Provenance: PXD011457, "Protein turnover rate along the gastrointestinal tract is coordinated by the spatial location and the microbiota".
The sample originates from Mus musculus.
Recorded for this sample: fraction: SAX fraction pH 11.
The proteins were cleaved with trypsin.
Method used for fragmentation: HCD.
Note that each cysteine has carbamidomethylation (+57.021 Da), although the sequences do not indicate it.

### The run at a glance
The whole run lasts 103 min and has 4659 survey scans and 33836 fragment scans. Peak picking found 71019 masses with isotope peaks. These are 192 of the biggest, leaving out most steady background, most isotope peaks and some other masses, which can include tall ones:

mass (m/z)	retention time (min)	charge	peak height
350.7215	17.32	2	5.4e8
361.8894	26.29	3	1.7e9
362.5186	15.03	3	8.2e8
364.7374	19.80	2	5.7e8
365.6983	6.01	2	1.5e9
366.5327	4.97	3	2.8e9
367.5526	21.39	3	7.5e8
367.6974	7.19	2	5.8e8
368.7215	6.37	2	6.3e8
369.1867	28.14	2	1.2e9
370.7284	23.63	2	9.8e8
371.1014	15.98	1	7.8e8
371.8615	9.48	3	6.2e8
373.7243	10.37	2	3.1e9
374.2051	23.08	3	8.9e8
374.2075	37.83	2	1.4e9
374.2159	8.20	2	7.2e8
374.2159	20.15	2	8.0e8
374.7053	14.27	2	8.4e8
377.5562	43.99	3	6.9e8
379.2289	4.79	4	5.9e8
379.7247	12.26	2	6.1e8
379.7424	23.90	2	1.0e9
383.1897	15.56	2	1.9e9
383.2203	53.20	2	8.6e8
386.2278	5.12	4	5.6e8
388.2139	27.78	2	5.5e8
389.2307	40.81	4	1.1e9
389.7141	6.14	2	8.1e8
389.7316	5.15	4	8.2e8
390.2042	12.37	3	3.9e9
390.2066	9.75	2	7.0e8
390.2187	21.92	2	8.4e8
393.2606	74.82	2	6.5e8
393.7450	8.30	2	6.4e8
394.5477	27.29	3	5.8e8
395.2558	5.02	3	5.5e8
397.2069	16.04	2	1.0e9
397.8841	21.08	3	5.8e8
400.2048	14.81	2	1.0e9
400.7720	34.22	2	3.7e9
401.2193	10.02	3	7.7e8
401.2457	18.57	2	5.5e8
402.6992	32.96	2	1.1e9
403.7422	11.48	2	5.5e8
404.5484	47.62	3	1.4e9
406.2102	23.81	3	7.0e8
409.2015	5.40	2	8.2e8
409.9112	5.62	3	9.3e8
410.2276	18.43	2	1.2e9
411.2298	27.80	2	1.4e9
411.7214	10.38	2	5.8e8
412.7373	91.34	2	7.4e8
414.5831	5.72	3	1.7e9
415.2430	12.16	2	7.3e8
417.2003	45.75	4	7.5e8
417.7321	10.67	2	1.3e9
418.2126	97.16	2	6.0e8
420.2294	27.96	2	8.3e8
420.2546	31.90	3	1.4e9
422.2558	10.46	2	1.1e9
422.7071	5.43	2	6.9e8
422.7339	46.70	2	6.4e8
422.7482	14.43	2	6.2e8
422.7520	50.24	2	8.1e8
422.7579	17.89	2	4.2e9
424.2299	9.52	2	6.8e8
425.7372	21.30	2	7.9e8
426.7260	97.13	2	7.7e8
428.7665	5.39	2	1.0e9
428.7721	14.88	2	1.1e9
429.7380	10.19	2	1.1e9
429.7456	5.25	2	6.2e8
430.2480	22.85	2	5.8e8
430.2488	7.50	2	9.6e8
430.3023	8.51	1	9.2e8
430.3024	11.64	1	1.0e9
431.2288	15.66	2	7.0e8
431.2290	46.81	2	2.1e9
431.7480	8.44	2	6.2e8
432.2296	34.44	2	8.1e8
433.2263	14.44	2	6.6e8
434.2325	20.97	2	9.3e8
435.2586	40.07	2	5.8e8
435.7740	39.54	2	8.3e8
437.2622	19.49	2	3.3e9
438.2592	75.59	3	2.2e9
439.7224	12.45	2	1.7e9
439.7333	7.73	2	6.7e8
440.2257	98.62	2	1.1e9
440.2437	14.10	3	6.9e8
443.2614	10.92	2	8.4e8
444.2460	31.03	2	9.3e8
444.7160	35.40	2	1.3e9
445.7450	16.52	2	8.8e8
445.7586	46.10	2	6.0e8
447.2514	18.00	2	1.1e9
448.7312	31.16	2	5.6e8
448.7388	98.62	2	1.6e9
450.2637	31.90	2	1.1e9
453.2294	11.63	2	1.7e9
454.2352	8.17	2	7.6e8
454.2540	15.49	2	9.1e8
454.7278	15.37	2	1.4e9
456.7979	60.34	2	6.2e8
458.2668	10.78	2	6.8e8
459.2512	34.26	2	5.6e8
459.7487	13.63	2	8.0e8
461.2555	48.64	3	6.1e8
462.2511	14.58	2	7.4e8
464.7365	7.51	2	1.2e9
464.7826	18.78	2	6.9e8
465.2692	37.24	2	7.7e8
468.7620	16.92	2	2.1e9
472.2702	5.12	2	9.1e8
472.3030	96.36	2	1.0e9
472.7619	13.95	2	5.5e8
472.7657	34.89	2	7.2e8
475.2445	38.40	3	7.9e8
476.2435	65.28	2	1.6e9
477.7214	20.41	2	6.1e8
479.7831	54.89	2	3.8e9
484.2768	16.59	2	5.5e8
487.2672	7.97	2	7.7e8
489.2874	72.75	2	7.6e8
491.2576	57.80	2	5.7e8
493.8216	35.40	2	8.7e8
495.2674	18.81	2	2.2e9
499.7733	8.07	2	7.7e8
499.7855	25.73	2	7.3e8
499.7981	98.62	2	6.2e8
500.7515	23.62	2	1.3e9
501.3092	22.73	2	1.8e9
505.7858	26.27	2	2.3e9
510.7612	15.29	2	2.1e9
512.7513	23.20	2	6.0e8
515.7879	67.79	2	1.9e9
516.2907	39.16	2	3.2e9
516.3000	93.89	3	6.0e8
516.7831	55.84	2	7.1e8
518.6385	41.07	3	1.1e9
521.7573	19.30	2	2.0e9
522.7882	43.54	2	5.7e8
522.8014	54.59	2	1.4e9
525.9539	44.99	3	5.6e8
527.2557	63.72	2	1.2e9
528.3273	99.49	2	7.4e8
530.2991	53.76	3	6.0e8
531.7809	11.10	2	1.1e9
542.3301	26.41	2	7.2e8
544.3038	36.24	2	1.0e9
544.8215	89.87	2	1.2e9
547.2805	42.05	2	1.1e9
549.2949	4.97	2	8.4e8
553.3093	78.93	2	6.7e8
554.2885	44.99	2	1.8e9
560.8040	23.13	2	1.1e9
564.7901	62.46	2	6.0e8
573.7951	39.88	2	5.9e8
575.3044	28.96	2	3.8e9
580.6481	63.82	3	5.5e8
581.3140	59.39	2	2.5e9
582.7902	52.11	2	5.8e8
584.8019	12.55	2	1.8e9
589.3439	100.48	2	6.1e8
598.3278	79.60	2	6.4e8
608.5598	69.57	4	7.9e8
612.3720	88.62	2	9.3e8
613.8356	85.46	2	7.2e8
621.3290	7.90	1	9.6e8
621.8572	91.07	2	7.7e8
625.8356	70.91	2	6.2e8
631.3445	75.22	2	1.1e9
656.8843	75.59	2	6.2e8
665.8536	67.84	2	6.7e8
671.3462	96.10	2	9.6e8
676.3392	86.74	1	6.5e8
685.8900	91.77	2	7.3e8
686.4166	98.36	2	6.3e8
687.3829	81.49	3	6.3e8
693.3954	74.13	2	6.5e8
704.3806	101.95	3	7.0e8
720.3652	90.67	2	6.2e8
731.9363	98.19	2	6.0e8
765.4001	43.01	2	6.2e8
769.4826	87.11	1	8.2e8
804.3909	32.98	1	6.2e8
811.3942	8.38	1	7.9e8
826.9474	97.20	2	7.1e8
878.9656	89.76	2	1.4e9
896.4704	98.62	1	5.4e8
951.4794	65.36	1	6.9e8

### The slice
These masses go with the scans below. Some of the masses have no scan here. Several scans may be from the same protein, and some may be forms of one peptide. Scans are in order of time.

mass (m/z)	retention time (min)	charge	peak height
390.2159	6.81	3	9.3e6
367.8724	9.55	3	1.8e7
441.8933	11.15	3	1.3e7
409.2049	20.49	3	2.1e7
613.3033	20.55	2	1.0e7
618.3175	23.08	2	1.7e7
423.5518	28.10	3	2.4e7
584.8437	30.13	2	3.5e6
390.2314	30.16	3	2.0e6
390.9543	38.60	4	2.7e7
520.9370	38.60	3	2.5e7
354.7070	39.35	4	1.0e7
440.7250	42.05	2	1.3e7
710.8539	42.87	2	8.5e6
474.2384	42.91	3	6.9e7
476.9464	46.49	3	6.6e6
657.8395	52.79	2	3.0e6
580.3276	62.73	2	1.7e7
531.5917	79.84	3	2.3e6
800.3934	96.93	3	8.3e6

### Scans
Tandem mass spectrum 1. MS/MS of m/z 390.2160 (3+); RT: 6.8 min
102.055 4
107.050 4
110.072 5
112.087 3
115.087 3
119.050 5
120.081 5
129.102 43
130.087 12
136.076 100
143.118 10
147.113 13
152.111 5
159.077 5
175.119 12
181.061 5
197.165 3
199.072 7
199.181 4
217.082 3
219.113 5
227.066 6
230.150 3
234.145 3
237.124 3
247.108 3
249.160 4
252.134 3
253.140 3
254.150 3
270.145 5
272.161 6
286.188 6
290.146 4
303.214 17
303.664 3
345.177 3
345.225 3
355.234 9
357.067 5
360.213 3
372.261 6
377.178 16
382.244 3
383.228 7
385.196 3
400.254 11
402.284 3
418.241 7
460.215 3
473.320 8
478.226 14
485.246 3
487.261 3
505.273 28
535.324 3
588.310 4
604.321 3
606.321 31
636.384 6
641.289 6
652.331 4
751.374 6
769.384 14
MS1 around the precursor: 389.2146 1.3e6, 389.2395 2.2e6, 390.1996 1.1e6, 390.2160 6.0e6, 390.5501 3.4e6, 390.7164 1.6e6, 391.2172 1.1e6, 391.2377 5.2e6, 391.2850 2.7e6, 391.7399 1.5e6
Interpretation: KTGIYTSDRK
Match probability: 0.99
From: Large ribosomal subunit protein mL41 (Mrpl41, Q9CQN7)
Assigned peaks:
102.055 4 ?
107.050 4 ?
110.072 5 ?
112.087 3 immonium R-NH3
115.087 3 ?
119.050 5 ?
120.081 5 ?
129.102 43 y1-H2O+
130.087 12 y1-NH3+
136.076 100 immonium Y
143.118 10 ?
147.113 13 y1+
152.111 5 y2++
159.077 5 internal TG
175.119 12 ?
181.061 5 ?
197.165 3 ?
199.072 7 ?
199.181 4 ?
217.082 3 ?
219.113 5 ?
227.066 6 ?
230.150 3 b2+
234.145 3 ?
237.124 3 ?
247.108 3 ?
249.160 4 ?
252.134 3 ?
253.140 3 y4++
254.150 3 internal TGI-H2O
270.145 5 b3-NH3+
272.161 6 internal TGI
286.188 6 y2-NH3+
290.146 4 ?
303.214 17 y2+
303.664 3 y5++
345.177 3 ?
345.225 3 ?
355.234 9 ?
357.067 5 ?
360.213 3 ?
372.261 6 a4+
377.178 16 ?
382.244 3 b4-H2O+
383.228 7 b4-NH3+
385.196 3 y6++
400.254 11 b4+
402.284 3 ?
418.241 7 y3+
460.215 3 internal TSDR
473.320 8 ?
478.226 14 ?
485.246 3 ?
487.261 3 y4-H2O+
505.273 28 y4+
535.324 3 ?
588.310 4 y5-H2O+
604.321 3 ?
606.321 31 y5+
636.384 6 ?
641.289 6 ?
652.331 4 ?
751.374 6 y6-H2O+
769.384 14 y6+

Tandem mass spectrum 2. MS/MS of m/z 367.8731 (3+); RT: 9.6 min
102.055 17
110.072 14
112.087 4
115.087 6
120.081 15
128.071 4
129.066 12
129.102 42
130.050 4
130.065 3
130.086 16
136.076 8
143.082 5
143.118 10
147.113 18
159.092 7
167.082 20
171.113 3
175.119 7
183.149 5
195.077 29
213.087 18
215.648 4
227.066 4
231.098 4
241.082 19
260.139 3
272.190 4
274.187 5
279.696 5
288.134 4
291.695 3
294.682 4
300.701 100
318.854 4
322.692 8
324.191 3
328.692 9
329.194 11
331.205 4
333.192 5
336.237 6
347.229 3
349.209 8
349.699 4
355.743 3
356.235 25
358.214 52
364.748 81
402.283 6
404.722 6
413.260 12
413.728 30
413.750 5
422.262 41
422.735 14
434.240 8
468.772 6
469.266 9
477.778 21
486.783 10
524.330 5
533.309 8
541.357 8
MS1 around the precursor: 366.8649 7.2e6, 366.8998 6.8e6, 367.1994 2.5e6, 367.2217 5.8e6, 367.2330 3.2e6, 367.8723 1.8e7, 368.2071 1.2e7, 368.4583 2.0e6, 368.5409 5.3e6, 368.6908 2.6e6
Interpretation: EEDGLRVRK
Match probability: 0.99
From: Vesicle-associated membrane protein-associated protein B (Vapb, Q9QY76)
Assigned peaks:
102.055 17 a1+
110.072 14 ?
112.087 4 immonium R-NH3
115.087 6 ?
120.081 15 ?
128.071 4 ?
129.066 12 ?
129.102 42 y1-H2O+
130.050 4 ?
130.065 3 ?
130.086 16 y1-NH3+
136.076 8 ?
143.082 5 ?
143.118 10 ?
147.113 18 y1+
159.092 7 ?
167.082 20 ?
171.113 3 ?
175.119 7 ?
183.149 5 ?
195.077 29 ?
213.087 18 ?
215.648 4 ?
227.066 4 ?
231.098 4 a2+
241.082 19 b2-H2O+
260.139 3 ?
272.190 4 ?
274.187 5 ?
279.696 5 y4++
288.134 4 ?
291.695 3 ?
294.682 4 ?
300.701 100 ?
318.854 4 ?
322.692 8 ?
324.191 3 ?
328.692 9 ?
329.194 11 ?
331.205 4 ?
333.192 5 ?
336.237 6 y5++
347.229 3 ?
349.209 8 ?
349.699 4 ?
355.743 3 ?
356.235 25 y6-NH3++
358.214 52 ?
364.748 81 y6++
402.283 6 y3+
404.722 6 ?
413.260 12 y7-H2O++
413.728 30 ?
413.750 5 y7-NH3++
422.262 41 y7++
422.735 14 ?
434.240 8 ?
468.772 6 ?
469.266 9 ?
477.778 21 y8-H2O++
486.783 10 y8++
524.330 5 ?
533.309 8 ?
541.357 8 y4-NH3+

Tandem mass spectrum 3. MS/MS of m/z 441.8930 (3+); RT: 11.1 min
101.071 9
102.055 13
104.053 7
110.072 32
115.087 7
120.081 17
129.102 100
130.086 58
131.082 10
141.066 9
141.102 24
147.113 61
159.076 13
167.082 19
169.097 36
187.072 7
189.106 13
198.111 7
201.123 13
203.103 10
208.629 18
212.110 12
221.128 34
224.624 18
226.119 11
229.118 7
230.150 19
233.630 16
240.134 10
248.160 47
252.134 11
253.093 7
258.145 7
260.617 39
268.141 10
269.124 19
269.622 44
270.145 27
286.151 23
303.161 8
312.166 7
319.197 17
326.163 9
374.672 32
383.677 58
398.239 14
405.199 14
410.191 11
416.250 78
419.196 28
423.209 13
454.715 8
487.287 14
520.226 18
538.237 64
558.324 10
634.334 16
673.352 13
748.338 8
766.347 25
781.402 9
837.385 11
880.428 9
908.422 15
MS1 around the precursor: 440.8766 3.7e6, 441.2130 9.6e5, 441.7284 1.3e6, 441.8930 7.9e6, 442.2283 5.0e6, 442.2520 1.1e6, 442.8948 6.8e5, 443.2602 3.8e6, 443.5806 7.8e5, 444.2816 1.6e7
Interpretation: ERHDLDAAPATK
Match probability: 0.99
From: RIKEN cDNA 2900026A02 gene (2900026A02Rik, A0A1B0GR85)
Assigned peaks:
101.071 9 ?
102.055 13 a1+
104.053 7 ?
110.072 32 immonium H
115.087 7 ?
120.081 17 ?
129.102 100 y1-H2O+
130.086 58 y1-NH3+
131.082 10 ?
141.066 9 ?
141.102 24 internal AP-CO
147.113 61 y1+
159.076 13 internal DA-CO
167.082 19 ?
169.097 36 internal AP
187.072 7 internal DA
189.106 13 ?
198.111 7 ?
201.123 13 internal DL-CO
203.103 10 b3-H2O++
208.629 18 y4++
212.110 12 b3++
221.128 34 ?
224.624 18 ?
226.119 11 ?
229.118 7 internal DL
230.150 19 y2-H2O+
233.630 16 ?
240.134 10 internal AAP
248.160 47 y2+
252.134 11 internal PAT-H2O
253.093 7 internal HD
258.145 7 ?
260.617 39 b4-H2O++
268.141 10 b2-H2O+
269.124 19 b2-NH3+
269.622 44 b4++
270.145 27 internal PAT
286.151 23 b2+
303.161 8 ?
312.166 7 ?
319.197 17 y3+
326.163 9 b5++
374.672 32 b6-H2O++
383.677 58 b6++
398.239 14 y4-H2O+
405.199 14 b3-H2O+
410.191 11 b7-H2O++
416.250 78 y4+
419.196 28 b7++
423.209 13 b3+
454.715 8 b8++
487.287 14 y5+
520.226 18 b4-H2O+
538.237 64 b4+
558.324 10 y6+
634.334 16 ?
673.352 13 y7+
748.338 8 b6-H2O+
766.347 25 b6+
781.402 9 ?
837.385 11 b7+
880.428 9 a8+
908.422 15 b8+

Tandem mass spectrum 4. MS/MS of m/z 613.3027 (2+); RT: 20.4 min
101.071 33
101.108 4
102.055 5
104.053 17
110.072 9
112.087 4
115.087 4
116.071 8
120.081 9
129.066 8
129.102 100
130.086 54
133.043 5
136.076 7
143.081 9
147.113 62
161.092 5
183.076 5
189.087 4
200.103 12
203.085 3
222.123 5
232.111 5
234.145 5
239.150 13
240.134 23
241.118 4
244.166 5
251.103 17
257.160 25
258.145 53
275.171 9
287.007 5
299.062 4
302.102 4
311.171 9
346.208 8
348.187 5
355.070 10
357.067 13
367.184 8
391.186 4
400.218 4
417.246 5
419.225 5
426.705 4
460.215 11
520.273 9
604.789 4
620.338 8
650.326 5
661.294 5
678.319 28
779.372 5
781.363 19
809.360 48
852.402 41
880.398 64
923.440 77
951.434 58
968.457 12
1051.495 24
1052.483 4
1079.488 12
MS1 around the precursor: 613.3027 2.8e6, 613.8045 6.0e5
Interpretation: STDRAFMAAQK
Match probability: 0.99
From: Epithelial splicing regulatory protein 1 (Esrp1, Q3US41)
Assigned peaks:
101.071 33 immonium Q
101.108 4 immonium K
102.055 5 ?
104.053 17 immonium M
110.072 9 ?
112.087 4 immonium R-NH3
115.087 4 internal AA-CO
116.071 8 ?
120.081 9 immonium F
129.066 8 ?
129.102 100 y1-H2O+
130.086 54 y1-NH3+
133.043 5 ?
136.076 7 ?
143.081 9 internal AA
147.113 62 y1+
161.092 5 a2+
183.076 5 ?
189.087 4 b2+
200.103 12 internal AQ
203.085 3 internal MA
222.123 5 ?
232.111 5 ?
234.145 5 ?
239.150 13 ?
240.134 23 ?
241.118 4 ?
244.166 5 ?
251.103 17 ?
257.160 25 y2-H2O+
258.145 53 y2-NH3+
275.171 9 y2+
287.007 5 ?
299.062 4 ?
302.102 4 ?
311.171 9 ?
346.208 8 y3+
348.187 5 ?
355.070 10 ?
357.067 13 ?
367.184 8 ?
391.186 4 ?
400.218 4 y4-NH3+
417.246 5 y4+
419.225 5 ?
426.705 4 ?
460.215 11 b4+
520.273 9 ?
604.789 4 p-NH3++
620.338 8 ?
650.326 5 a6+
661.294 5 b6-NH3+
678.319 28 b6+
779.372 5 ?
781.363 19 a7+
809.360 48 b7+
852.402 41 a8+
880.398 64 b8+
923.440 77 a9+
951.434 58 b9+
968.457 12 ?
1051.495 24 a10+
1052.483 4 ?
1079.488 12 b10+

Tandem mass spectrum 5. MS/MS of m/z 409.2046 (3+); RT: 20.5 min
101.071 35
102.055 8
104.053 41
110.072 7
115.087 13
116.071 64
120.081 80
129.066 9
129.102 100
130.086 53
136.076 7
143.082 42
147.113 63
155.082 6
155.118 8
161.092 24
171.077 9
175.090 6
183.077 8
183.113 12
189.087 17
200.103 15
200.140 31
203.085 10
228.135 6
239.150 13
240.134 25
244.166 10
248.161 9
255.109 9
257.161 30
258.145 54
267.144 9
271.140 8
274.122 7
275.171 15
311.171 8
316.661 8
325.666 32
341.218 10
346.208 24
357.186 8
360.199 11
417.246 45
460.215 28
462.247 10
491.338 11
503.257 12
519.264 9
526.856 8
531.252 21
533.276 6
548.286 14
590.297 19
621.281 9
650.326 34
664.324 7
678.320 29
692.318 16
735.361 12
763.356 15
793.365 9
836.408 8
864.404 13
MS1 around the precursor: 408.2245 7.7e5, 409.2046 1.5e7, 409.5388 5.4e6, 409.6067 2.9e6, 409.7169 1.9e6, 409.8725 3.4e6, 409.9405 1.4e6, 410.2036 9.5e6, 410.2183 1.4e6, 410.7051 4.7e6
Same neutral mass as scan 4, at another charge and at about the same time. The peaks in common include scan 4's b2+, b4+, b6+, y1+, y2+, y3+ and y4+.
Interpretation: STDRAFMAAQK
Match probability: 0.99
From: Epithelial splicing regulatory protein 1 (Esrp1, Q3US41)
Assigned peaks:
101.071 35 immonium Q
102.055 8 ?
104.053 41 immonium M
110.072 7 ?
115.087 13 internal AA-CO
116.071 64 ?
120.081 80 immonium F
129.066 9 ?
129.102 100 y1-H2O+
130.086 53 y1-NH3+
136.076 7 ?
143.082 42 internal AA
147.113 63 y1+
155.082 6 ?
155.118 8 ?
161.092 24 a2+
171.077 9 b2-H2O+
175.090 6 internal MA-CO
183.077 8 ?
183.113 12 ?
189.087 17 b2+
200.103 15 internal AQ
200.140 31 ?
203.085 10 internal MA
228.135 6 ?
239.150 13 ?
240.134 25 ?
244.166 10 ?
248.161 9 ?
255.109 9 ?
257.161 30 y2-H2O+
258.145 54 y2-NH3+
267.144 9 ?
271.140 8 internal AAQ
274.122 7 internal MAA
275.171 15 y2+
311.171 8 ?
316.661 8 ?
325.666 32 ?
341.218 10 ?
346.208 24 y3+
357.186 8 ?
360.199 11 ?
417.246 45 y4+
460.215 28 b4+
462.247 10 ?
491.338 11 ?
503.257 12 a5+
519.264 9 y9++
526.856 8 ?
531.252 21 b5+
533.276 6 ?
548.286 14 y5+
590.297 19 ?
621.281 9 ?
650.326 34 a6+
664.324 7 ?
678.320 29 b6+
692.318 16 ?
735.361 12 ?
763.356 15 ?
793.365 9 ?
836.408 8 ?
864.404 13 ?

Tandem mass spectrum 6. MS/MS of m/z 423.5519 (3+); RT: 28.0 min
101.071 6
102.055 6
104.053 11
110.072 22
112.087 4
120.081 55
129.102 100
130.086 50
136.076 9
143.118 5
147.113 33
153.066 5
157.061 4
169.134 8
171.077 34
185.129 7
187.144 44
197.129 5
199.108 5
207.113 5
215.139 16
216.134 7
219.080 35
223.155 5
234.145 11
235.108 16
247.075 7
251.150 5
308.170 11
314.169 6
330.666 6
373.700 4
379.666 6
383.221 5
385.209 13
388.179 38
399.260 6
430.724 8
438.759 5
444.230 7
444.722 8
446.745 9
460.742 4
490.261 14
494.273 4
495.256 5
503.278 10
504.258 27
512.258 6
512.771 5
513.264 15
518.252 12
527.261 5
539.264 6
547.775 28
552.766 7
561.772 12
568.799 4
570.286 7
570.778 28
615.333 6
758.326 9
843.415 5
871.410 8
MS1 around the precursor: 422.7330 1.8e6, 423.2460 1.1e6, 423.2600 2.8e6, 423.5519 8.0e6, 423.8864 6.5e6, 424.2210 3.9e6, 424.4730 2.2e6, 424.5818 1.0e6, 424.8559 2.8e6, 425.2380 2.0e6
Interpretation: DMERSRIFSK
Match probability: 0.85
From: Translational activator of cytochrome c oxidase 1 (Taco1, Q8K0Z7)
Assigned peaks:
101.071 6 ?
102.055 6 immonium E
104.053 11 immonium M
110.072 22 ?
112.087 4 immonium R-NH3
120.081 55 immonium F
129.102 100 y1-H2O+
130.086 50 y1-NH3+
136.076 9 ?
143.118 5 ?
147.113 33 y1+
153.066 5 ?
157.061 4 ?
169.134 8 ?
171.077 34 ?
185.129 7 ?
187.144 44 ?
197.129 5 ?
199.108 5 ?
207.113 5 ?
215.139 16 ?
216.134 7 y2-H2O+
219.080 35 a2+
223.155 5 ?
234.145 11 y2+
235.108 16 ?
247.075 7 b2+
251.150 5 ?
308.170 11 ?
314.169 6 ?
330.666 6 ?
373.700 4 ?
379.666 6 b6-NH3++
383.221 5 ?
385.209 13 y9+++
388.179 38 b6++
399.260 6 ?
430.724 8 ?
438.759 5 y7-NH3++
444.230 7 ?
444.722 8 b7++
446.745 9 ?
460.742 4 ?
490.261 14 ?
494.273 4 ?
495.256 5 ?
503.278 10 y8-NH3++
504.258 27 ?
512.258 6 ?
512.771 5 ?
513.264 15 ?
518.252 12 b8++
527.261 5 ?
539.264 6 ?
547.775 28 ?
552.766 7 b9-H2O++
561.772 12 b9++
568.799 4 y9-NH3++
570.286 7 ?
570.778 28 ?
615.333 6 ?
758.326 9 b6-NH3+
843.415 5 ?
871.410 8 b7-NH3+

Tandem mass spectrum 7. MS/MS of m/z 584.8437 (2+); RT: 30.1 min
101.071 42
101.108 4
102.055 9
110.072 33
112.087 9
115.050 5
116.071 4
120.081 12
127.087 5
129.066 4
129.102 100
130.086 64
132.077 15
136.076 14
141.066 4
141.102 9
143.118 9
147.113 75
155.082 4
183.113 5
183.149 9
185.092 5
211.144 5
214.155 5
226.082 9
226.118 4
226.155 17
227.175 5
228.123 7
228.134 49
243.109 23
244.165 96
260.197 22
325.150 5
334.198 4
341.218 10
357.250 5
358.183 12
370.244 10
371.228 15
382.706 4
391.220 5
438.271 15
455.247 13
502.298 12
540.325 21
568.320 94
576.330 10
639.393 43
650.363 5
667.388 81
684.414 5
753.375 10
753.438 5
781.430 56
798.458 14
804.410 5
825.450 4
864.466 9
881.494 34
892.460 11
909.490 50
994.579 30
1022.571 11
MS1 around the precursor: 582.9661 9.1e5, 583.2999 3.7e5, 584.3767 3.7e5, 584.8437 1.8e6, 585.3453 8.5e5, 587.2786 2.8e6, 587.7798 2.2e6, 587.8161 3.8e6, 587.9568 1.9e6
Interpretation: RNSPLVNQLK
Match probability: 0.99
From: RIKEN cDNA 2900026A02 gene (2900026A02Rik, A0A1B0GR85)
Assigned peaks:
101.071 42 immonium Q
101.108 4 immonium K
102.055 9 ?
110.072 33 ?
112.087 9 immonium R-NH3
115.050 5 ?
116.071 4 ?
120.081 12 ?
127.087 5 ?
129.066 4 ?
129.102 100 y1-H2O+
130.086 64 y1-NH3+
132.077 15 ?
136.076 14 ?
141.066 4 ?
141.102 9 ?
143.118 9 ?
147.113 75 y1+
155.082 4 ?
183.113 5 ?
183.149 9 internal PL-CO
185.092 5 internal SP
211.144 5 internal PL
214.155 5 ?
226.082 9 ?
226.118 4 ?
226.155 17 ?
227.175 5 ?
228.123 7 ?
228.134 49 ?
243.109 23 internal NQ
244.165 96 ?
260.197 22 y2+
325.150 5 ?
334.198 4 b6++
341.218 10 ?
357.250 5 ?
358.183 12 b3+
370.244 10 y3-H2O+
371.228 15 y3-NH3+
382.706 4 b7-NH3++
391.220 5 b7++
438.271 15 ?
455.247 13 b8++
502.298 12 y4+
540.325 21 a5+
568.320 94 b5+
576.330 10 p-NH3++
639.393 43 a6+
650.363 5 b6-NH3+
667.388 81 b6+
684.414 5 ?
753.375 10 ?
753.438 5 a7+
781.430 56 b7+
798.458 14 ?
804.410 5 ?
825.450 4 ?
864.466 9 ?
881.494 34 a8+
892.460 11 b8-NH3+
909.490 50 b8+
994.579 30 a9+
1022.571 11 b9+

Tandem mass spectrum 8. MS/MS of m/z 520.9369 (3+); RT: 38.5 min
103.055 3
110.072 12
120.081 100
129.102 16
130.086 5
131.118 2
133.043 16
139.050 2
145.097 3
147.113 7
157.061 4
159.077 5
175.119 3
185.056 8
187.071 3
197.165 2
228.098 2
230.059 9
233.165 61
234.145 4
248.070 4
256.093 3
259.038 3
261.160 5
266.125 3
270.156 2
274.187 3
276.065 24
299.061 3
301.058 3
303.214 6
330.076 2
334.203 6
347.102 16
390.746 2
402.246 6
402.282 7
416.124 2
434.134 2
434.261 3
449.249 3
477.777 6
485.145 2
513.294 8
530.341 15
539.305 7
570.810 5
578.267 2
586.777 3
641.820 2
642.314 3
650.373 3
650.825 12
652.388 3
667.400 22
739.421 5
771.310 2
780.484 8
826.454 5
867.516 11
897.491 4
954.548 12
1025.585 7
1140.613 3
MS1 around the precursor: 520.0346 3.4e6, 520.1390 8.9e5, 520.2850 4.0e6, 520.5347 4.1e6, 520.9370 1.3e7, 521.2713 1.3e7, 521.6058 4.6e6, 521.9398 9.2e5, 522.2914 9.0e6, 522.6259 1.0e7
Interpretation: FICDASSLHQVRK
Match probability: 0.99
From: Translational activator of cytochrome c oxidase 1 (Taco1, Q8K0Z7)
Assigned peaks:
103.055 3 ?
110.072 12 immonium H
120.081 100 immonium F
129.102 16 y1-H2O+
130.086 5 y1-NH3+
131.118 2 ?
133.043 16 immonium C(cam)
139.050 2 ?
145.097 3 ?
147.113 7 y1+
157.061 4 ?
159.077 5 internal AS
175.119 3 ?
185.056 8 ?
187.071 3 internal DA
197.165 2 ?
228.098 2 ?
230.059 9 ?
233.165 61 a2+
234.145 4 ?
248.070 4 internal CD-CO
256.093 3 ?
259.038 3 ?
261.160 5 b2+
266.125 3 internal HQ
270.156 2 ?
274.187 3 ?
276.065 24 internal CD
299.061 3 ?
301.058 3 ?
303.214 6 y2+
330.076 2 ?
334.203 6 y5++
347.102 16 internal CDA
390.746 2 y6++
402.246 6 ?
402.282 7 y3+
416.124 2 ?
434.134 2 internal CDAS
434.261 3 y7++
449.249 3 ?
477.777 6 y8++
485.145 2 ?
513.294 8 y9++
530.341 15 y4+
539.305 7 ?
570.810 5 y10++
578.267 2 ?
586.777 3 ?
641.820 2 y11-H2O++
642.314 3 y11-NH3++
650.373 3 y5-NH3+
650.825 12 y11++
652.388 3 ?
667.400 22 y5+
739.421 5 ?
771.310 2 ?
780.484 8 y6+
826.454 5 ?
867.516 11 y7+
897.491 4 ?
954.548 12 y8+
1025.585 7 y9+
1140.613 3 y10+

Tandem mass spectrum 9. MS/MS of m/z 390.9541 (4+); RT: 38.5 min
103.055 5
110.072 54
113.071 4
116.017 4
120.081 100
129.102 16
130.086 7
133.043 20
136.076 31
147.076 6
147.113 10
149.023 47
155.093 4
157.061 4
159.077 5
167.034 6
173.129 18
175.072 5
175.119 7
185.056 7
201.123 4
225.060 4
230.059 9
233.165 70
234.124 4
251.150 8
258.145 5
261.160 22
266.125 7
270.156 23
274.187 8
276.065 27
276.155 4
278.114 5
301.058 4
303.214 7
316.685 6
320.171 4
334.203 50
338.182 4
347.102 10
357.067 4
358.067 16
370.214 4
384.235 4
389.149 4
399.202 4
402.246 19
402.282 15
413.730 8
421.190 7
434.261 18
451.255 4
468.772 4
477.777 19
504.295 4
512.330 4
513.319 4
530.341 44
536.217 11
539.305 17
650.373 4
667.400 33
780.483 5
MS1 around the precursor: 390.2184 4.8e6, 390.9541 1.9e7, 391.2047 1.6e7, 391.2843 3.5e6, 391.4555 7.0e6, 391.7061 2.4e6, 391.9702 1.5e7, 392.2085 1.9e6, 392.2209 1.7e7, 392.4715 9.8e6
The same neutral mass as scan 8, at another charge and at about the same time. Recurring here: that scan's y2+, y3+, y4+, y5+, y5++, y6+, y7++ and y8++.
Interpretation: FICDASSLHQVRK
Match probability: 0.99
From: Translational activator of cytochrome c oxidase 1 (Taco1, Q8K0Z7)
Assigned peaks:
103.055 5 ?
110.072 54 immonium H
113.071 4 ?
116.017 4 ?
120.081 100 immonium F
129.102 16 y1-H2O+
130.086 7 y1-NH3+
133.043 20 immonium C(cam)
136.076 31 ?
147.076 6 internal SS-CO
147.113 10 y1+
149.023 47 ?
155.093 4 ?
157.061 4 internal SS-H2O
159.077 5 internal AS
167.034 6 ?
173.129 18 internal SL-CO
175.072 5 internal SS
175.119 7 ?
185.056 7 ?
201.123 4 internal SL
225.060 4 ?
230.059 9 ?
233.165 70 a2+
234.124 4 ?
251.150 8 internal LH
258.145 5 ?
261.160 22 b2+
266.125 7 internal HQ
270.156 23 ?
274.187 8 ?
276.065 27 internal CD
276.155 4 ?
278.114 5 ?
301.058 4 ?
303.214 7 y2+
316.685 6 ?
320.171 4 internal SLH-H2O
334.203 50 y5++
338.182 4 internal SLH
347.102 10 internal CDA
357.067 4 ?
358.067 16 ?
370.214 4 ?
384.235 4 internal QVR
389.149 4 internal ICD
399.202 4 ?
402.246 19 ?
402.282 15 y3+
413.730 8 ?
421.190 7 b3+
434.261 18 y7++
451.255 4 ?
468.772 4 y8-H2O++
477.777 19 y8++
504.295 4 y9-H2O++
512.330 4 y4-H2O+
513.319 4 y4-NH3+
530.341 44 y4+
536.217 11 b4+
539.305 17 ?
650.373 4 y5-NH3+
667.400 33 y5+
780.483 5 y6+

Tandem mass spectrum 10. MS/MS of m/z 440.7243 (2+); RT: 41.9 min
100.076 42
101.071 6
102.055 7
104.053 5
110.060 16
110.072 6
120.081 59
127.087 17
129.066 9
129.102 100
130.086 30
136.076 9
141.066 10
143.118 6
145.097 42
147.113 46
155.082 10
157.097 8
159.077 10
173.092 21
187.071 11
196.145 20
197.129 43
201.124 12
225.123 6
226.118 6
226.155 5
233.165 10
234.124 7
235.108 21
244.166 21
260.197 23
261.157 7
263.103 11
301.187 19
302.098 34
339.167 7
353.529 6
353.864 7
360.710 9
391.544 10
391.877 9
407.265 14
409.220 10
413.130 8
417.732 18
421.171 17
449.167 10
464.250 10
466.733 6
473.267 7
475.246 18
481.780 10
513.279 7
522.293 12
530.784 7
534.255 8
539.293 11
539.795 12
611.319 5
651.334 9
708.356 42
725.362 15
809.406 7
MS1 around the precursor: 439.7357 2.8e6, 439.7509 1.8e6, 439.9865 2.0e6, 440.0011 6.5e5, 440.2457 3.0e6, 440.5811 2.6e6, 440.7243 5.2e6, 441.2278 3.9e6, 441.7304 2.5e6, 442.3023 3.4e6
Interpretation: ATGEDFLK
Match probability: 0.99
From: Epithelial splicing regulatory protein 1 (Esrp1, Q3US41)
Assigned peaks:
100.076 42 ?
101.071 6 ?
102.055 7 immonium E
104.053 5 ?
110.060 16 ?
110.072 6 ?
120.081 59 immonium F
127.087 17 ?
129.066 9 ?
129.102 100 y1-H2O+
130.086 30 y1-NH3+
136.076 9 ?
141.066 10 ?
143.118 6 ?
145.097 42 a2+
147.113 46 y1+
155.082 10 b2-H2O+
157.097 8 ?
159.077 10 ?
173.092 21 b2+
187.071 11 ?
196.145 20 ?
197.129 43 ?
201.124 12 ?
225.123 6 ?
226.118 6 ?
226.155 5 ?
233.165 10 ?
234.124 7 ?
235.108 21 ?
244.166 21 ?
260.197 23 y2+
261.157 7 ?
263.103 11 ?
301.187 19 ?
302.098 34 internal GED
339.167 7 ?
353.529 6 ?
353.864 7 ?
360.710 9 ?
391.544 10 ?
391.877 9 ?
407.265 14 y3+
409.220 10 ?
413.130 8 ?
417.732 18 ?
421.171 17 ?
449.167 10 internal GEDF
464.250 10 ?
466.733 6 ?
473.267 7 ?
475.246 18 ?
481.780 10 ?
513.279 7 ?
522.293 12 y4+
530.784 7 ?
534.255 8 ?
539.293 11 ?
539.795 12 ?
611.319 5 ?
651.334 9 y5+
708.356 42 y6+
725.362 15 ?
809.406 7 y7+

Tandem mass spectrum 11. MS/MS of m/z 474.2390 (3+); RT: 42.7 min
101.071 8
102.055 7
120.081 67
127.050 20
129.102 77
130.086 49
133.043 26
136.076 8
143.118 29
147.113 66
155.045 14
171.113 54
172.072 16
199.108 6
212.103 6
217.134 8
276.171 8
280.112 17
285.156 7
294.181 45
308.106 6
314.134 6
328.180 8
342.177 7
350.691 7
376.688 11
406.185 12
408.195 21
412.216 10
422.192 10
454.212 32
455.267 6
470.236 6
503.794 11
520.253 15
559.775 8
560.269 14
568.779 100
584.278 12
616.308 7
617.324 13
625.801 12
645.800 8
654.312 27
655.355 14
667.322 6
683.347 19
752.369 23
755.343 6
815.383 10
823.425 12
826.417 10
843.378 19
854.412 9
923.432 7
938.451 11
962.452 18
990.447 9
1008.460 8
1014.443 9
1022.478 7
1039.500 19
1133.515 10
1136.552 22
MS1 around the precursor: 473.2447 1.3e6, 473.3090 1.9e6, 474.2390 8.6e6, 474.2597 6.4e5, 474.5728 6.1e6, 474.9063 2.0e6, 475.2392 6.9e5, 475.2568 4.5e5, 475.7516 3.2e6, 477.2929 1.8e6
Interpretation: LGNPTDRNVCFK
Match probability: 0.99
From: Vesicle-associated membrane protein-associated protein B (Vapb, Q9QY76)
Assigned peaks:
101.071 8 ?
102.055 7 ?
120.081 67 immonium F
127.050 20 ?
129.102 77 y1-H2O+
130.086 49 y1-NH3+
133.043 26 immonium C(cam)
136.076 8 ?
143.118 29 a2+
147.113 66 y1+
155.045 14 ?
171.113 54 b2+
172.072 16 internal GN
199.108 6 internal PT
212.103 6 internal NP
217.134 8 ?
276.171 8 y2-H2O+
280.112 17 internal CF-CO
285.156 7 b3+
294.181 45 y2+
308.106 6 internal CF
314.134 6 internal PTD
328.180 8 ?
342.177 7 ?
350.691 7 ?
376.688 11 ?
406.185 12 ?
408.195 21 ?
412.216 10 y6++
422.192 10 ?
454.212 32 y3+
455.267 6 ?
470.236 6 internal PTDR
503.794 11 ?
520.253 15 y8++
559.775 8 y9-H2O++
560.269 14 y9-NH3++
568.779 100 y9++
584.278 12 internal PTDRN
616.308 7 ?
617.324 13 ?
625.801 12 y10++
645.800 8 y11-NH3++
654.312 27 y11++
655.355 14 ?
667.322 6 y5+
683.347 19 internal PTDRNV
752.369 23 ?
755.343 6 ?
815.383 10 ?
823.425 12 y6+
826.417 10 ?
843.378 19 ?
854.412 9 ?
923.432 7 ?
938.451 11 y7+
962.452 18 ?
990.447 9 ?
1008.460 8 ?
1014.443 9 ?
1022.478 7 y8-NH3+
1039.500 19 y8+
1133.515 10 ?
1136.552 22 y9+

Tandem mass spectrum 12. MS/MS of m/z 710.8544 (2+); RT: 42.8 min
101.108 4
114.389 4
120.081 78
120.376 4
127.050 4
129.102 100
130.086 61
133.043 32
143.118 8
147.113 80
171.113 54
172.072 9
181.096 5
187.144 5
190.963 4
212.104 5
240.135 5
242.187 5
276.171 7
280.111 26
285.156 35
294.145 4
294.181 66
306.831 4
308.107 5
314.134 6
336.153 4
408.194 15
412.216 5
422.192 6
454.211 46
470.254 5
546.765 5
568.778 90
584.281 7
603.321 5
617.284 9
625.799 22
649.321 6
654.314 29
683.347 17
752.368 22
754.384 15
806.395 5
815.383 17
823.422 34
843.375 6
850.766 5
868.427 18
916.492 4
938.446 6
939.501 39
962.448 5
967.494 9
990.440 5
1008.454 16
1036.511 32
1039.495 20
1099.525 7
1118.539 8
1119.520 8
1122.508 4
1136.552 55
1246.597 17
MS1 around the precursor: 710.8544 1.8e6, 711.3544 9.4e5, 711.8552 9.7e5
Same neutral mass as scan 11, at another charge and at about the same time. The peaks in common include that scan's y6+, y6++, y7+, y8+, y9+, y9++, y10++ and y11++.
Interpretation: LGNPTDRNVCFK
Match probability: 0.99
From: Vesicle-associated membrane protein-associated protein B (Vapb, Q9QY76)
Assigned peaks:
101.108 4 immonium K
114.389 4 ?
120.081 78 immonium F
120.376 4 ?
127.050 4 ?
129.102 100 y1-H2O+
130.086 61 y1-NH3+
133.043 32 immonium C(cam)
143.118 8 a2+
147.113 80 y1+
171.113 54 b2+
172.072 9 internal GN
181.096 5 ?
187.144 5 ?
190.963 4 ?
212.104 5 internal NP
240.135 5 ?
242.187 5 ?
276.171 7 y2-H2O+
280.111 26 internal CF-CO
285.156 35 b3+
294.145 4 ?
294.181 66 y2+
306.831 4 ?
308.107 5 internal CF
314.134 6 internal PTD
336.153 4 ?
408.194 15 ?
412.216 5 y6++
422.192 6 ?
454.211 46 y3+
470.254 5 ?
546.765 5 ?
568.778 90 y9++
584.281 7 internal PTDRN
603.321 5 ?
617.284 9 y10-NH3++
625.799 22 y10++
649.321 6 ?
654.314 29 y11++
683.347 17 internal PTDRNV
752.368 22 ?
754.384 15 b7+
806.395 5 y6-NH3+
815.383 17 ?
823.422 34 y6+
843.375 6 ?
850.766 5 ?
868.427 18 b8+
916.492 4 ?
938.446 6 y7+
939.501 39 a9+
962.448 5 ?
967.494 9 b9+
990.440 5 ?
1008.454 16 ?
1036.511 32 ?
1039.495 20 y8+
1099.525 7 ?
1118.539 8 y9-H2O+
1119.520 8 y9-NH3+
1122.508 4 ?
1136.552 55 y9+
1246.597 17 ?

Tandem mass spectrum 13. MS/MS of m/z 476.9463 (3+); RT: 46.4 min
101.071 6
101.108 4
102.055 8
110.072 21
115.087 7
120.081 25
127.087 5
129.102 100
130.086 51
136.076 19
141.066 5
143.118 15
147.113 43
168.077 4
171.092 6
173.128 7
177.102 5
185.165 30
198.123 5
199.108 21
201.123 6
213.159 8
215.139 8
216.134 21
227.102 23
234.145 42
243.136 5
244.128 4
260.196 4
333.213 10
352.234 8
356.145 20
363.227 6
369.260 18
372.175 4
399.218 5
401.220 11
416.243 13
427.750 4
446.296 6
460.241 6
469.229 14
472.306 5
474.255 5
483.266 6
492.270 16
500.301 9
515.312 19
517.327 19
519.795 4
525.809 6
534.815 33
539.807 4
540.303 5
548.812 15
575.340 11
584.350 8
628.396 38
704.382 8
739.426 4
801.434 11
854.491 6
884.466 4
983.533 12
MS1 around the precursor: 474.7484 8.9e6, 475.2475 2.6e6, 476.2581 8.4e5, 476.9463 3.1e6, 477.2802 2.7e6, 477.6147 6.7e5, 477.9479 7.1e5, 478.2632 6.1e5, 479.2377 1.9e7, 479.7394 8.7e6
Interpretation: LVRMKPEELVSK
Match probability: 0.99
From: Death-inducer obliterator 1 (Dido1, Q8C9B9)
Assigned peaks:
101.071 6 ?
101.108 4 immonium K
102.055 8 immonium E
110.072 21 ?
115.087 7 ?
120.081 25 ?
127.087 5 ?
129.102 100 y1-H2O+
130.086 51 y1-NH3+
136.076 19 ?
141.066 5 ?
143.118 15 ?
147.113 43 y1+
168.077 4 ?
171.092 6 ?
173.128 7 ?
177.102 5 ?
185.165 30 a2+
198.123 5 ?
199.108 21 internal PE-CO
201.123 6 ?
213.159 8 b2+
215.139 8 y4-NH3++
216.134 21 y2-H2O+
227.102 23 internal PE
234.145 42 y2+
243.136 5 internal EL
244.128 4 ?
260.196 4 ?
333.213 10 y3+
352.234 8 b3-NH3+
356.145 20 internal PEE
363.227 6 b6++
369.260 18 b3+
372.175 4 internal EEL
399.218 5 ?
401.220 11 y7++
416.243 13 internal RMK
427.750 4 b7++
446.296 6 y4+
460.241 6 ?
469.229 14 internal PEEL
472.306 5 a4+
474.255 5 ?
483.266 6 ?
492.270 16 b8++
500.301 9 b4+
515.312 19 internal VRMK
517.327 19 ?
519.795 4 ?
525.809 6 ?
534.815 33 ?
539.807 4 b9-H2O++
540.303 5 b9-NH3++
548.812 15 b9++
575.340 11 y5+
584.350 8 ?
628.396 38 b5+
704.382 8 y6+
739.426 4 ?
801.434 11 y7+
854.491 6 b7+
884.466 4 ?
983.533 12 b8+

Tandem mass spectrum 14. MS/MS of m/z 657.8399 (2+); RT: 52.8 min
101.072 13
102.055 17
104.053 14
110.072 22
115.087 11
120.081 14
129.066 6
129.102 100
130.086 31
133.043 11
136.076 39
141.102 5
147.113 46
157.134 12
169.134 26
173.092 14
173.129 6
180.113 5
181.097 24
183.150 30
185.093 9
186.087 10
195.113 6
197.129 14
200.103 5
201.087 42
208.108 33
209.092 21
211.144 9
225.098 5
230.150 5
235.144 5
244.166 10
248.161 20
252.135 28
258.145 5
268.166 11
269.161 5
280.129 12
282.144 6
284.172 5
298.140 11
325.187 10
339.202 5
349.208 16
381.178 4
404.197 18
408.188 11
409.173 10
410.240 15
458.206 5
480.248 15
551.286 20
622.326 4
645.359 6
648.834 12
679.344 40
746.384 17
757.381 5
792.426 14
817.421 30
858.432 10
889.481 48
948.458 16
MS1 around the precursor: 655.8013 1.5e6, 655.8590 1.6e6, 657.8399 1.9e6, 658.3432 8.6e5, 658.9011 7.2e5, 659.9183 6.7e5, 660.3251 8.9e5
Interpretation: QPAEPLGAAMTTK
Match probability: 0.99
From: RIKEN cDNA 2900026A02 gene (2900026A02Rik, A0A1B0GR85)
Assigned peaks:
101.072 13 a1+
102.055 17 immonium E
104.053 14 immonium M
110.072 22 ?
115.087 11 ?
120.081 14 ?
129.066 6 internal GA
129.102 100 y1-H2O+
130.086 31 y1-NH3+
133.043 11 ?
136.076 39 ?
141.102 5 ?
147.113 46 y1+
157.134 12 ?
169.134 26 ?
173.092 14 internal AE-CO
173.129 6 ?
180.113 5 ?
181.097 24 ?
183.150 30 internal PL-CO
185.093 9 ?
186.087 10 ?
195.113 6 ?
197.129 14 ?
200.103 5 internal GAA
201.087 42 internal AE
208.108 33 b2-H2O+
209.092 21 b2-NH3+
211.144 9 internal PL
225.098 5 ?
230.150 5 y2-H2O+
235.144 5 ?
244.166 10 ?
248.161 20 y2+
252.135 28 ?
258.145 5 ?
268.166 11 internal PLG
269.161 5 a3+
280.129 12 b3-NH3+
282.144 6 ?
284.172 5 ?
298.140 11 internal PAE
325.187 10 ?
339.202 5 internal PLGA
349.208 16 y3+
381.178 4 ?
404.197 18 ?
408.188 11 b4-H2O+
409.173 10 b4-NH3+
410.240 15 internal PLGAA
458.206 5 ?
480.248 15 y4+
551.286 20 y5+
622.326 4 y6+
645.359 6 ?
648.834 12 p-H2O++
679.344 40 y7+
746.384 17 b8-H2O+
757.381 5 ?
792.426 14 y8+
817.421 30 b9-H2O+
858.432 10 ?
889.481 48 y9+
948.458 16 b10-H2O+

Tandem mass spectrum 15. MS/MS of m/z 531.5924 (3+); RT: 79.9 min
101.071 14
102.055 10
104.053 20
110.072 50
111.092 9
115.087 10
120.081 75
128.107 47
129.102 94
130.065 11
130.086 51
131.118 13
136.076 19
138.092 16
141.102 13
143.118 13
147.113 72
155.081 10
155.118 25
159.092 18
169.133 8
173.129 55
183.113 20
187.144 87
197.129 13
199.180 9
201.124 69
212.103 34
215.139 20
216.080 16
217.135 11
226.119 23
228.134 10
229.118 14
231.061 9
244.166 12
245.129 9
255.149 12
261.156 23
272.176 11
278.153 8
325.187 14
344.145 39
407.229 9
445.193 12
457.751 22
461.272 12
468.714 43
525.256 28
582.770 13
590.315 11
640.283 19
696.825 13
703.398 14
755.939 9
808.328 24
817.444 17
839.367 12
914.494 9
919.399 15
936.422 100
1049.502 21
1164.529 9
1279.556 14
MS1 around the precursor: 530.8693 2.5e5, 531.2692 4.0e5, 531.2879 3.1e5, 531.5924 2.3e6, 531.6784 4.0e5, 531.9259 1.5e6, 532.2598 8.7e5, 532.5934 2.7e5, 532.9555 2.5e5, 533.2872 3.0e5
Interpretation: VTIDDLPNRMCMK
Match probability: 0.99
From: Death-inducer obliterator 1 (Dido1, Q8C9B9)
Assigned peaks:
101.071 14 ?
102.055 10 ?
104.053 20 immonium M
110.072 50 ?
111.092 9 ?
115.087 10 ?
120.081 75 ?
128.107 47 ?
129.102 94 y1-H2O+
130.065 11 ?
130.086 51 y1-NH3+
131.118 13 ?
136.076 19 ?
138.092 16 ?
141.102 13 ?
143.118 13 ?
147.113 72 y1+
155.081 10 ?
155.118 25 ?
159.092 18 ?
169.133 8 ?
173.129 55 a2+
183.113 20 b2-H2O+
187.144 87 ?
197.129 13 ?
199.180 9 ?
201.124 69 b2+
212.103 34 ?
215.139 20 ?
216.080 16 ?
217.135 11 ?
226.119 23 ?
228.134 10 ?
229.118 14 ?
231.061 9 ?
244.166 12 ?
245.129 9 ?
255.149 12 ?
261.156 23 ?
272.176 11 ?
278.153 8 y2+
325.187 14 internal LPN
344.145 39 internal IDD
407.229 9 ?
445.193 12 internal TIDD
457.751 22 ?
461.272 12 ?
468.714 43 y7++
525.256 28 y8++
582.770 13 y9++
590.315 11 ?
640.283 19 y10++
696.825 13 y11++
703.398 14 ?
755.939 9 ?
808.328 24 ?
817.444 17 ?
839.367 12 y6+
914.494 9 ?
919.399 15 y7-NH3+
936.422 100 y7+
1049.502 21 y8+
1164.529 9 y9+
1279.556 14 y10+

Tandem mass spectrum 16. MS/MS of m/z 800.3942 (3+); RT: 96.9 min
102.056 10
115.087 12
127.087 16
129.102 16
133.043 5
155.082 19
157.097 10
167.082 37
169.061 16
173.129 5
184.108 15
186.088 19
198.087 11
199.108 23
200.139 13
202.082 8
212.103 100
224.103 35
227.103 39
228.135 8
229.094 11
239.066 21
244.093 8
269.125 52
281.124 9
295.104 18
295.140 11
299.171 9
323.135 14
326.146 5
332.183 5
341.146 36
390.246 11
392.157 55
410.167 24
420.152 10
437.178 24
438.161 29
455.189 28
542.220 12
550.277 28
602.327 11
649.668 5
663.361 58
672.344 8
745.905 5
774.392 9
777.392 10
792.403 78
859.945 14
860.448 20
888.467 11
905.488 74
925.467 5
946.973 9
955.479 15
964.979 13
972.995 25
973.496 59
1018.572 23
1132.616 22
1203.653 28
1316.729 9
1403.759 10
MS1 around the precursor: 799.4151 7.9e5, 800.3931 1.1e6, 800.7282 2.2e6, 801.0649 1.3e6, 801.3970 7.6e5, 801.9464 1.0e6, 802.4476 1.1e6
Interpretation: EGGPNPENNSSLANILELCRSK
Match probability: 0.99
From: Translational activator of cytochrome c oxidase 1 (Taco1, Q8K0Z7)
Assigned peaks:
102.056 10 a1+
115.087 12 ?
127.087 16 internal GP-CO
129.102 16 y1-H2O+
133.043 5 immonium C(cam)
155.082 19 internal GP
157.097 10 ?
167.082 37 ?
169.061 16 b2-H2O+
173.129 5 ?
184.108 15 internal PN-CO
186.088 19 internal AN
198.087 11 ?
199.108 23 internal PE-CO
200.139 13 internal NI-CO
202.082 8 internal NS
212.103 100 internal PN
224.103 35 ?
227.103 39 internal PE
228.135 8 internal NI
229.094 11 internal NN
239.066 21 ?
244.093 8 b3+
269.125 52 internal GPN
281.124 9 ?
295.104 18 ?
295.140 11 ?
299.171 9 internal LAN
323.135 14 b4-H2O+
326.146 5 internal GGPN
332.183 5 y5++
341.146 36 b4+
390.246 11 y3+
392.157 55 ?
410.167 24 ?
420.152 10 ?
437.178 24 b5-H2O+
438.161 29 b5-NH3+
455.189 28 b5+
542.220 12 internal PENNS
550.277 28 y4+
602.327 11 y10++
649.668 5 ?
663.361 58 y5+
672.344 8 ?
745.905 5 y13++
774.392 9 y6-H2O+
777.392 10 ?
792.403 78 y6+
859.945 14 y15++
860.448 20 y15++ M+1
888.467 11 y7-NH3+
905.488 74 y7+
925.467 5 ?
946.973 9 ?
955.479 15 ?
964.979 13 ?
972.995 25 y17++
973.496 59 ?
1018.572 23 y8+
1132.616 22 y9+
1203.653 28 y10+
1316.729 9 y11+
1403.759 10 y12+

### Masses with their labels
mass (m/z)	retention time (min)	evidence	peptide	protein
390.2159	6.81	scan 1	KTGIYTSDRK	Mrpl41
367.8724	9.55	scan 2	EEDGLRVRK	Vapb
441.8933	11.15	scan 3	ERHDLDAAPATK	RIKEN cDNA 2900026A02 gene (A0A1B0GR85)
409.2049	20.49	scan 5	STDRAFMAAQK	Esrp1
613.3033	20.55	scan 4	STDRAFMAAQK	Esrp1
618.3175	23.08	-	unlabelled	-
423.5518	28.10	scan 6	DMERSRIFSK	Taco1
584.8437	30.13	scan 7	RNSPLVNQLK	RIKEN cDNA 2900026A02 gene (A0A1B0GR85)
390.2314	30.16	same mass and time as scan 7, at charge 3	RNSPLVNQLK	RIKEN cDNA 2900026A02 gene (A0A1B0GR85)
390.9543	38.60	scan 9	FICDASSLHQVRK	Taco1
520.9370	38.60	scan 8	FICDASSLHQVRK	Taco1
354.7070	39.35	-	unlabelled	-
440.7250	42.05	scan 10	ATGEDFLK	Esrp1
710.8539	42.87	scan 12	LGNPTDRNVCFK	Vapb
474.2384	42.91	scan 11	LGNPTDRNVCFK	Vapb
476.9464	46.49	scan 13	LVRMKPEELVSK	Dido1
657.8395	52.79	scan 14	QPAEPLGAAMTTK	RIKEN cDNA 2900026A02 gene (A0A1B0GR85)
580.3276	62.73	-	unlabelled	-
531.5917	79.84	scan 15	VTIDDLPNRMCMK	Dido1
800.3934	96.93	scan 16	EGGPNPENNSSLANILELCRSK	Taco1

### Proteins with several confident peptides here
- Scans 2, 11 and 12: 2 peptides of Vesicle-associated membrane protein-associated protein B (Vapb, Q9QY76). These scans cover residues 32-43 and 192-200 of its 243 residues.
- Scans 3, 7 and 14: 3 peptides of RIKEN cDNA 2900026A02 gene (2900026A02Rik, A0A1B0GR85). These scans cover residues 546-557, 1248-1260 and 1471-1480 of its 1767 residues.
- Scans 4, 5 and 10: 2 peptides of Epithelial splicing regulatory protein 1 (Esrp1, Q3US41). These scans cover residues 299-306 and 496-506 of its 680 residues.
- Scans 6, 8, 9 and 16: 3 peptides of Translational activator of cytochrome c oxidase 1 (Taco1, Q8K0Z7). These scans cover residues 71-80, 91-112 and 229-241 of its 294 residues.
- Scans 13 and 15: 2 peptides of Death-inducer obliterator 1 (Dido1, Q8C9B9). These scans cover residues 751-762 and 1433-1445 of its 2256 residues.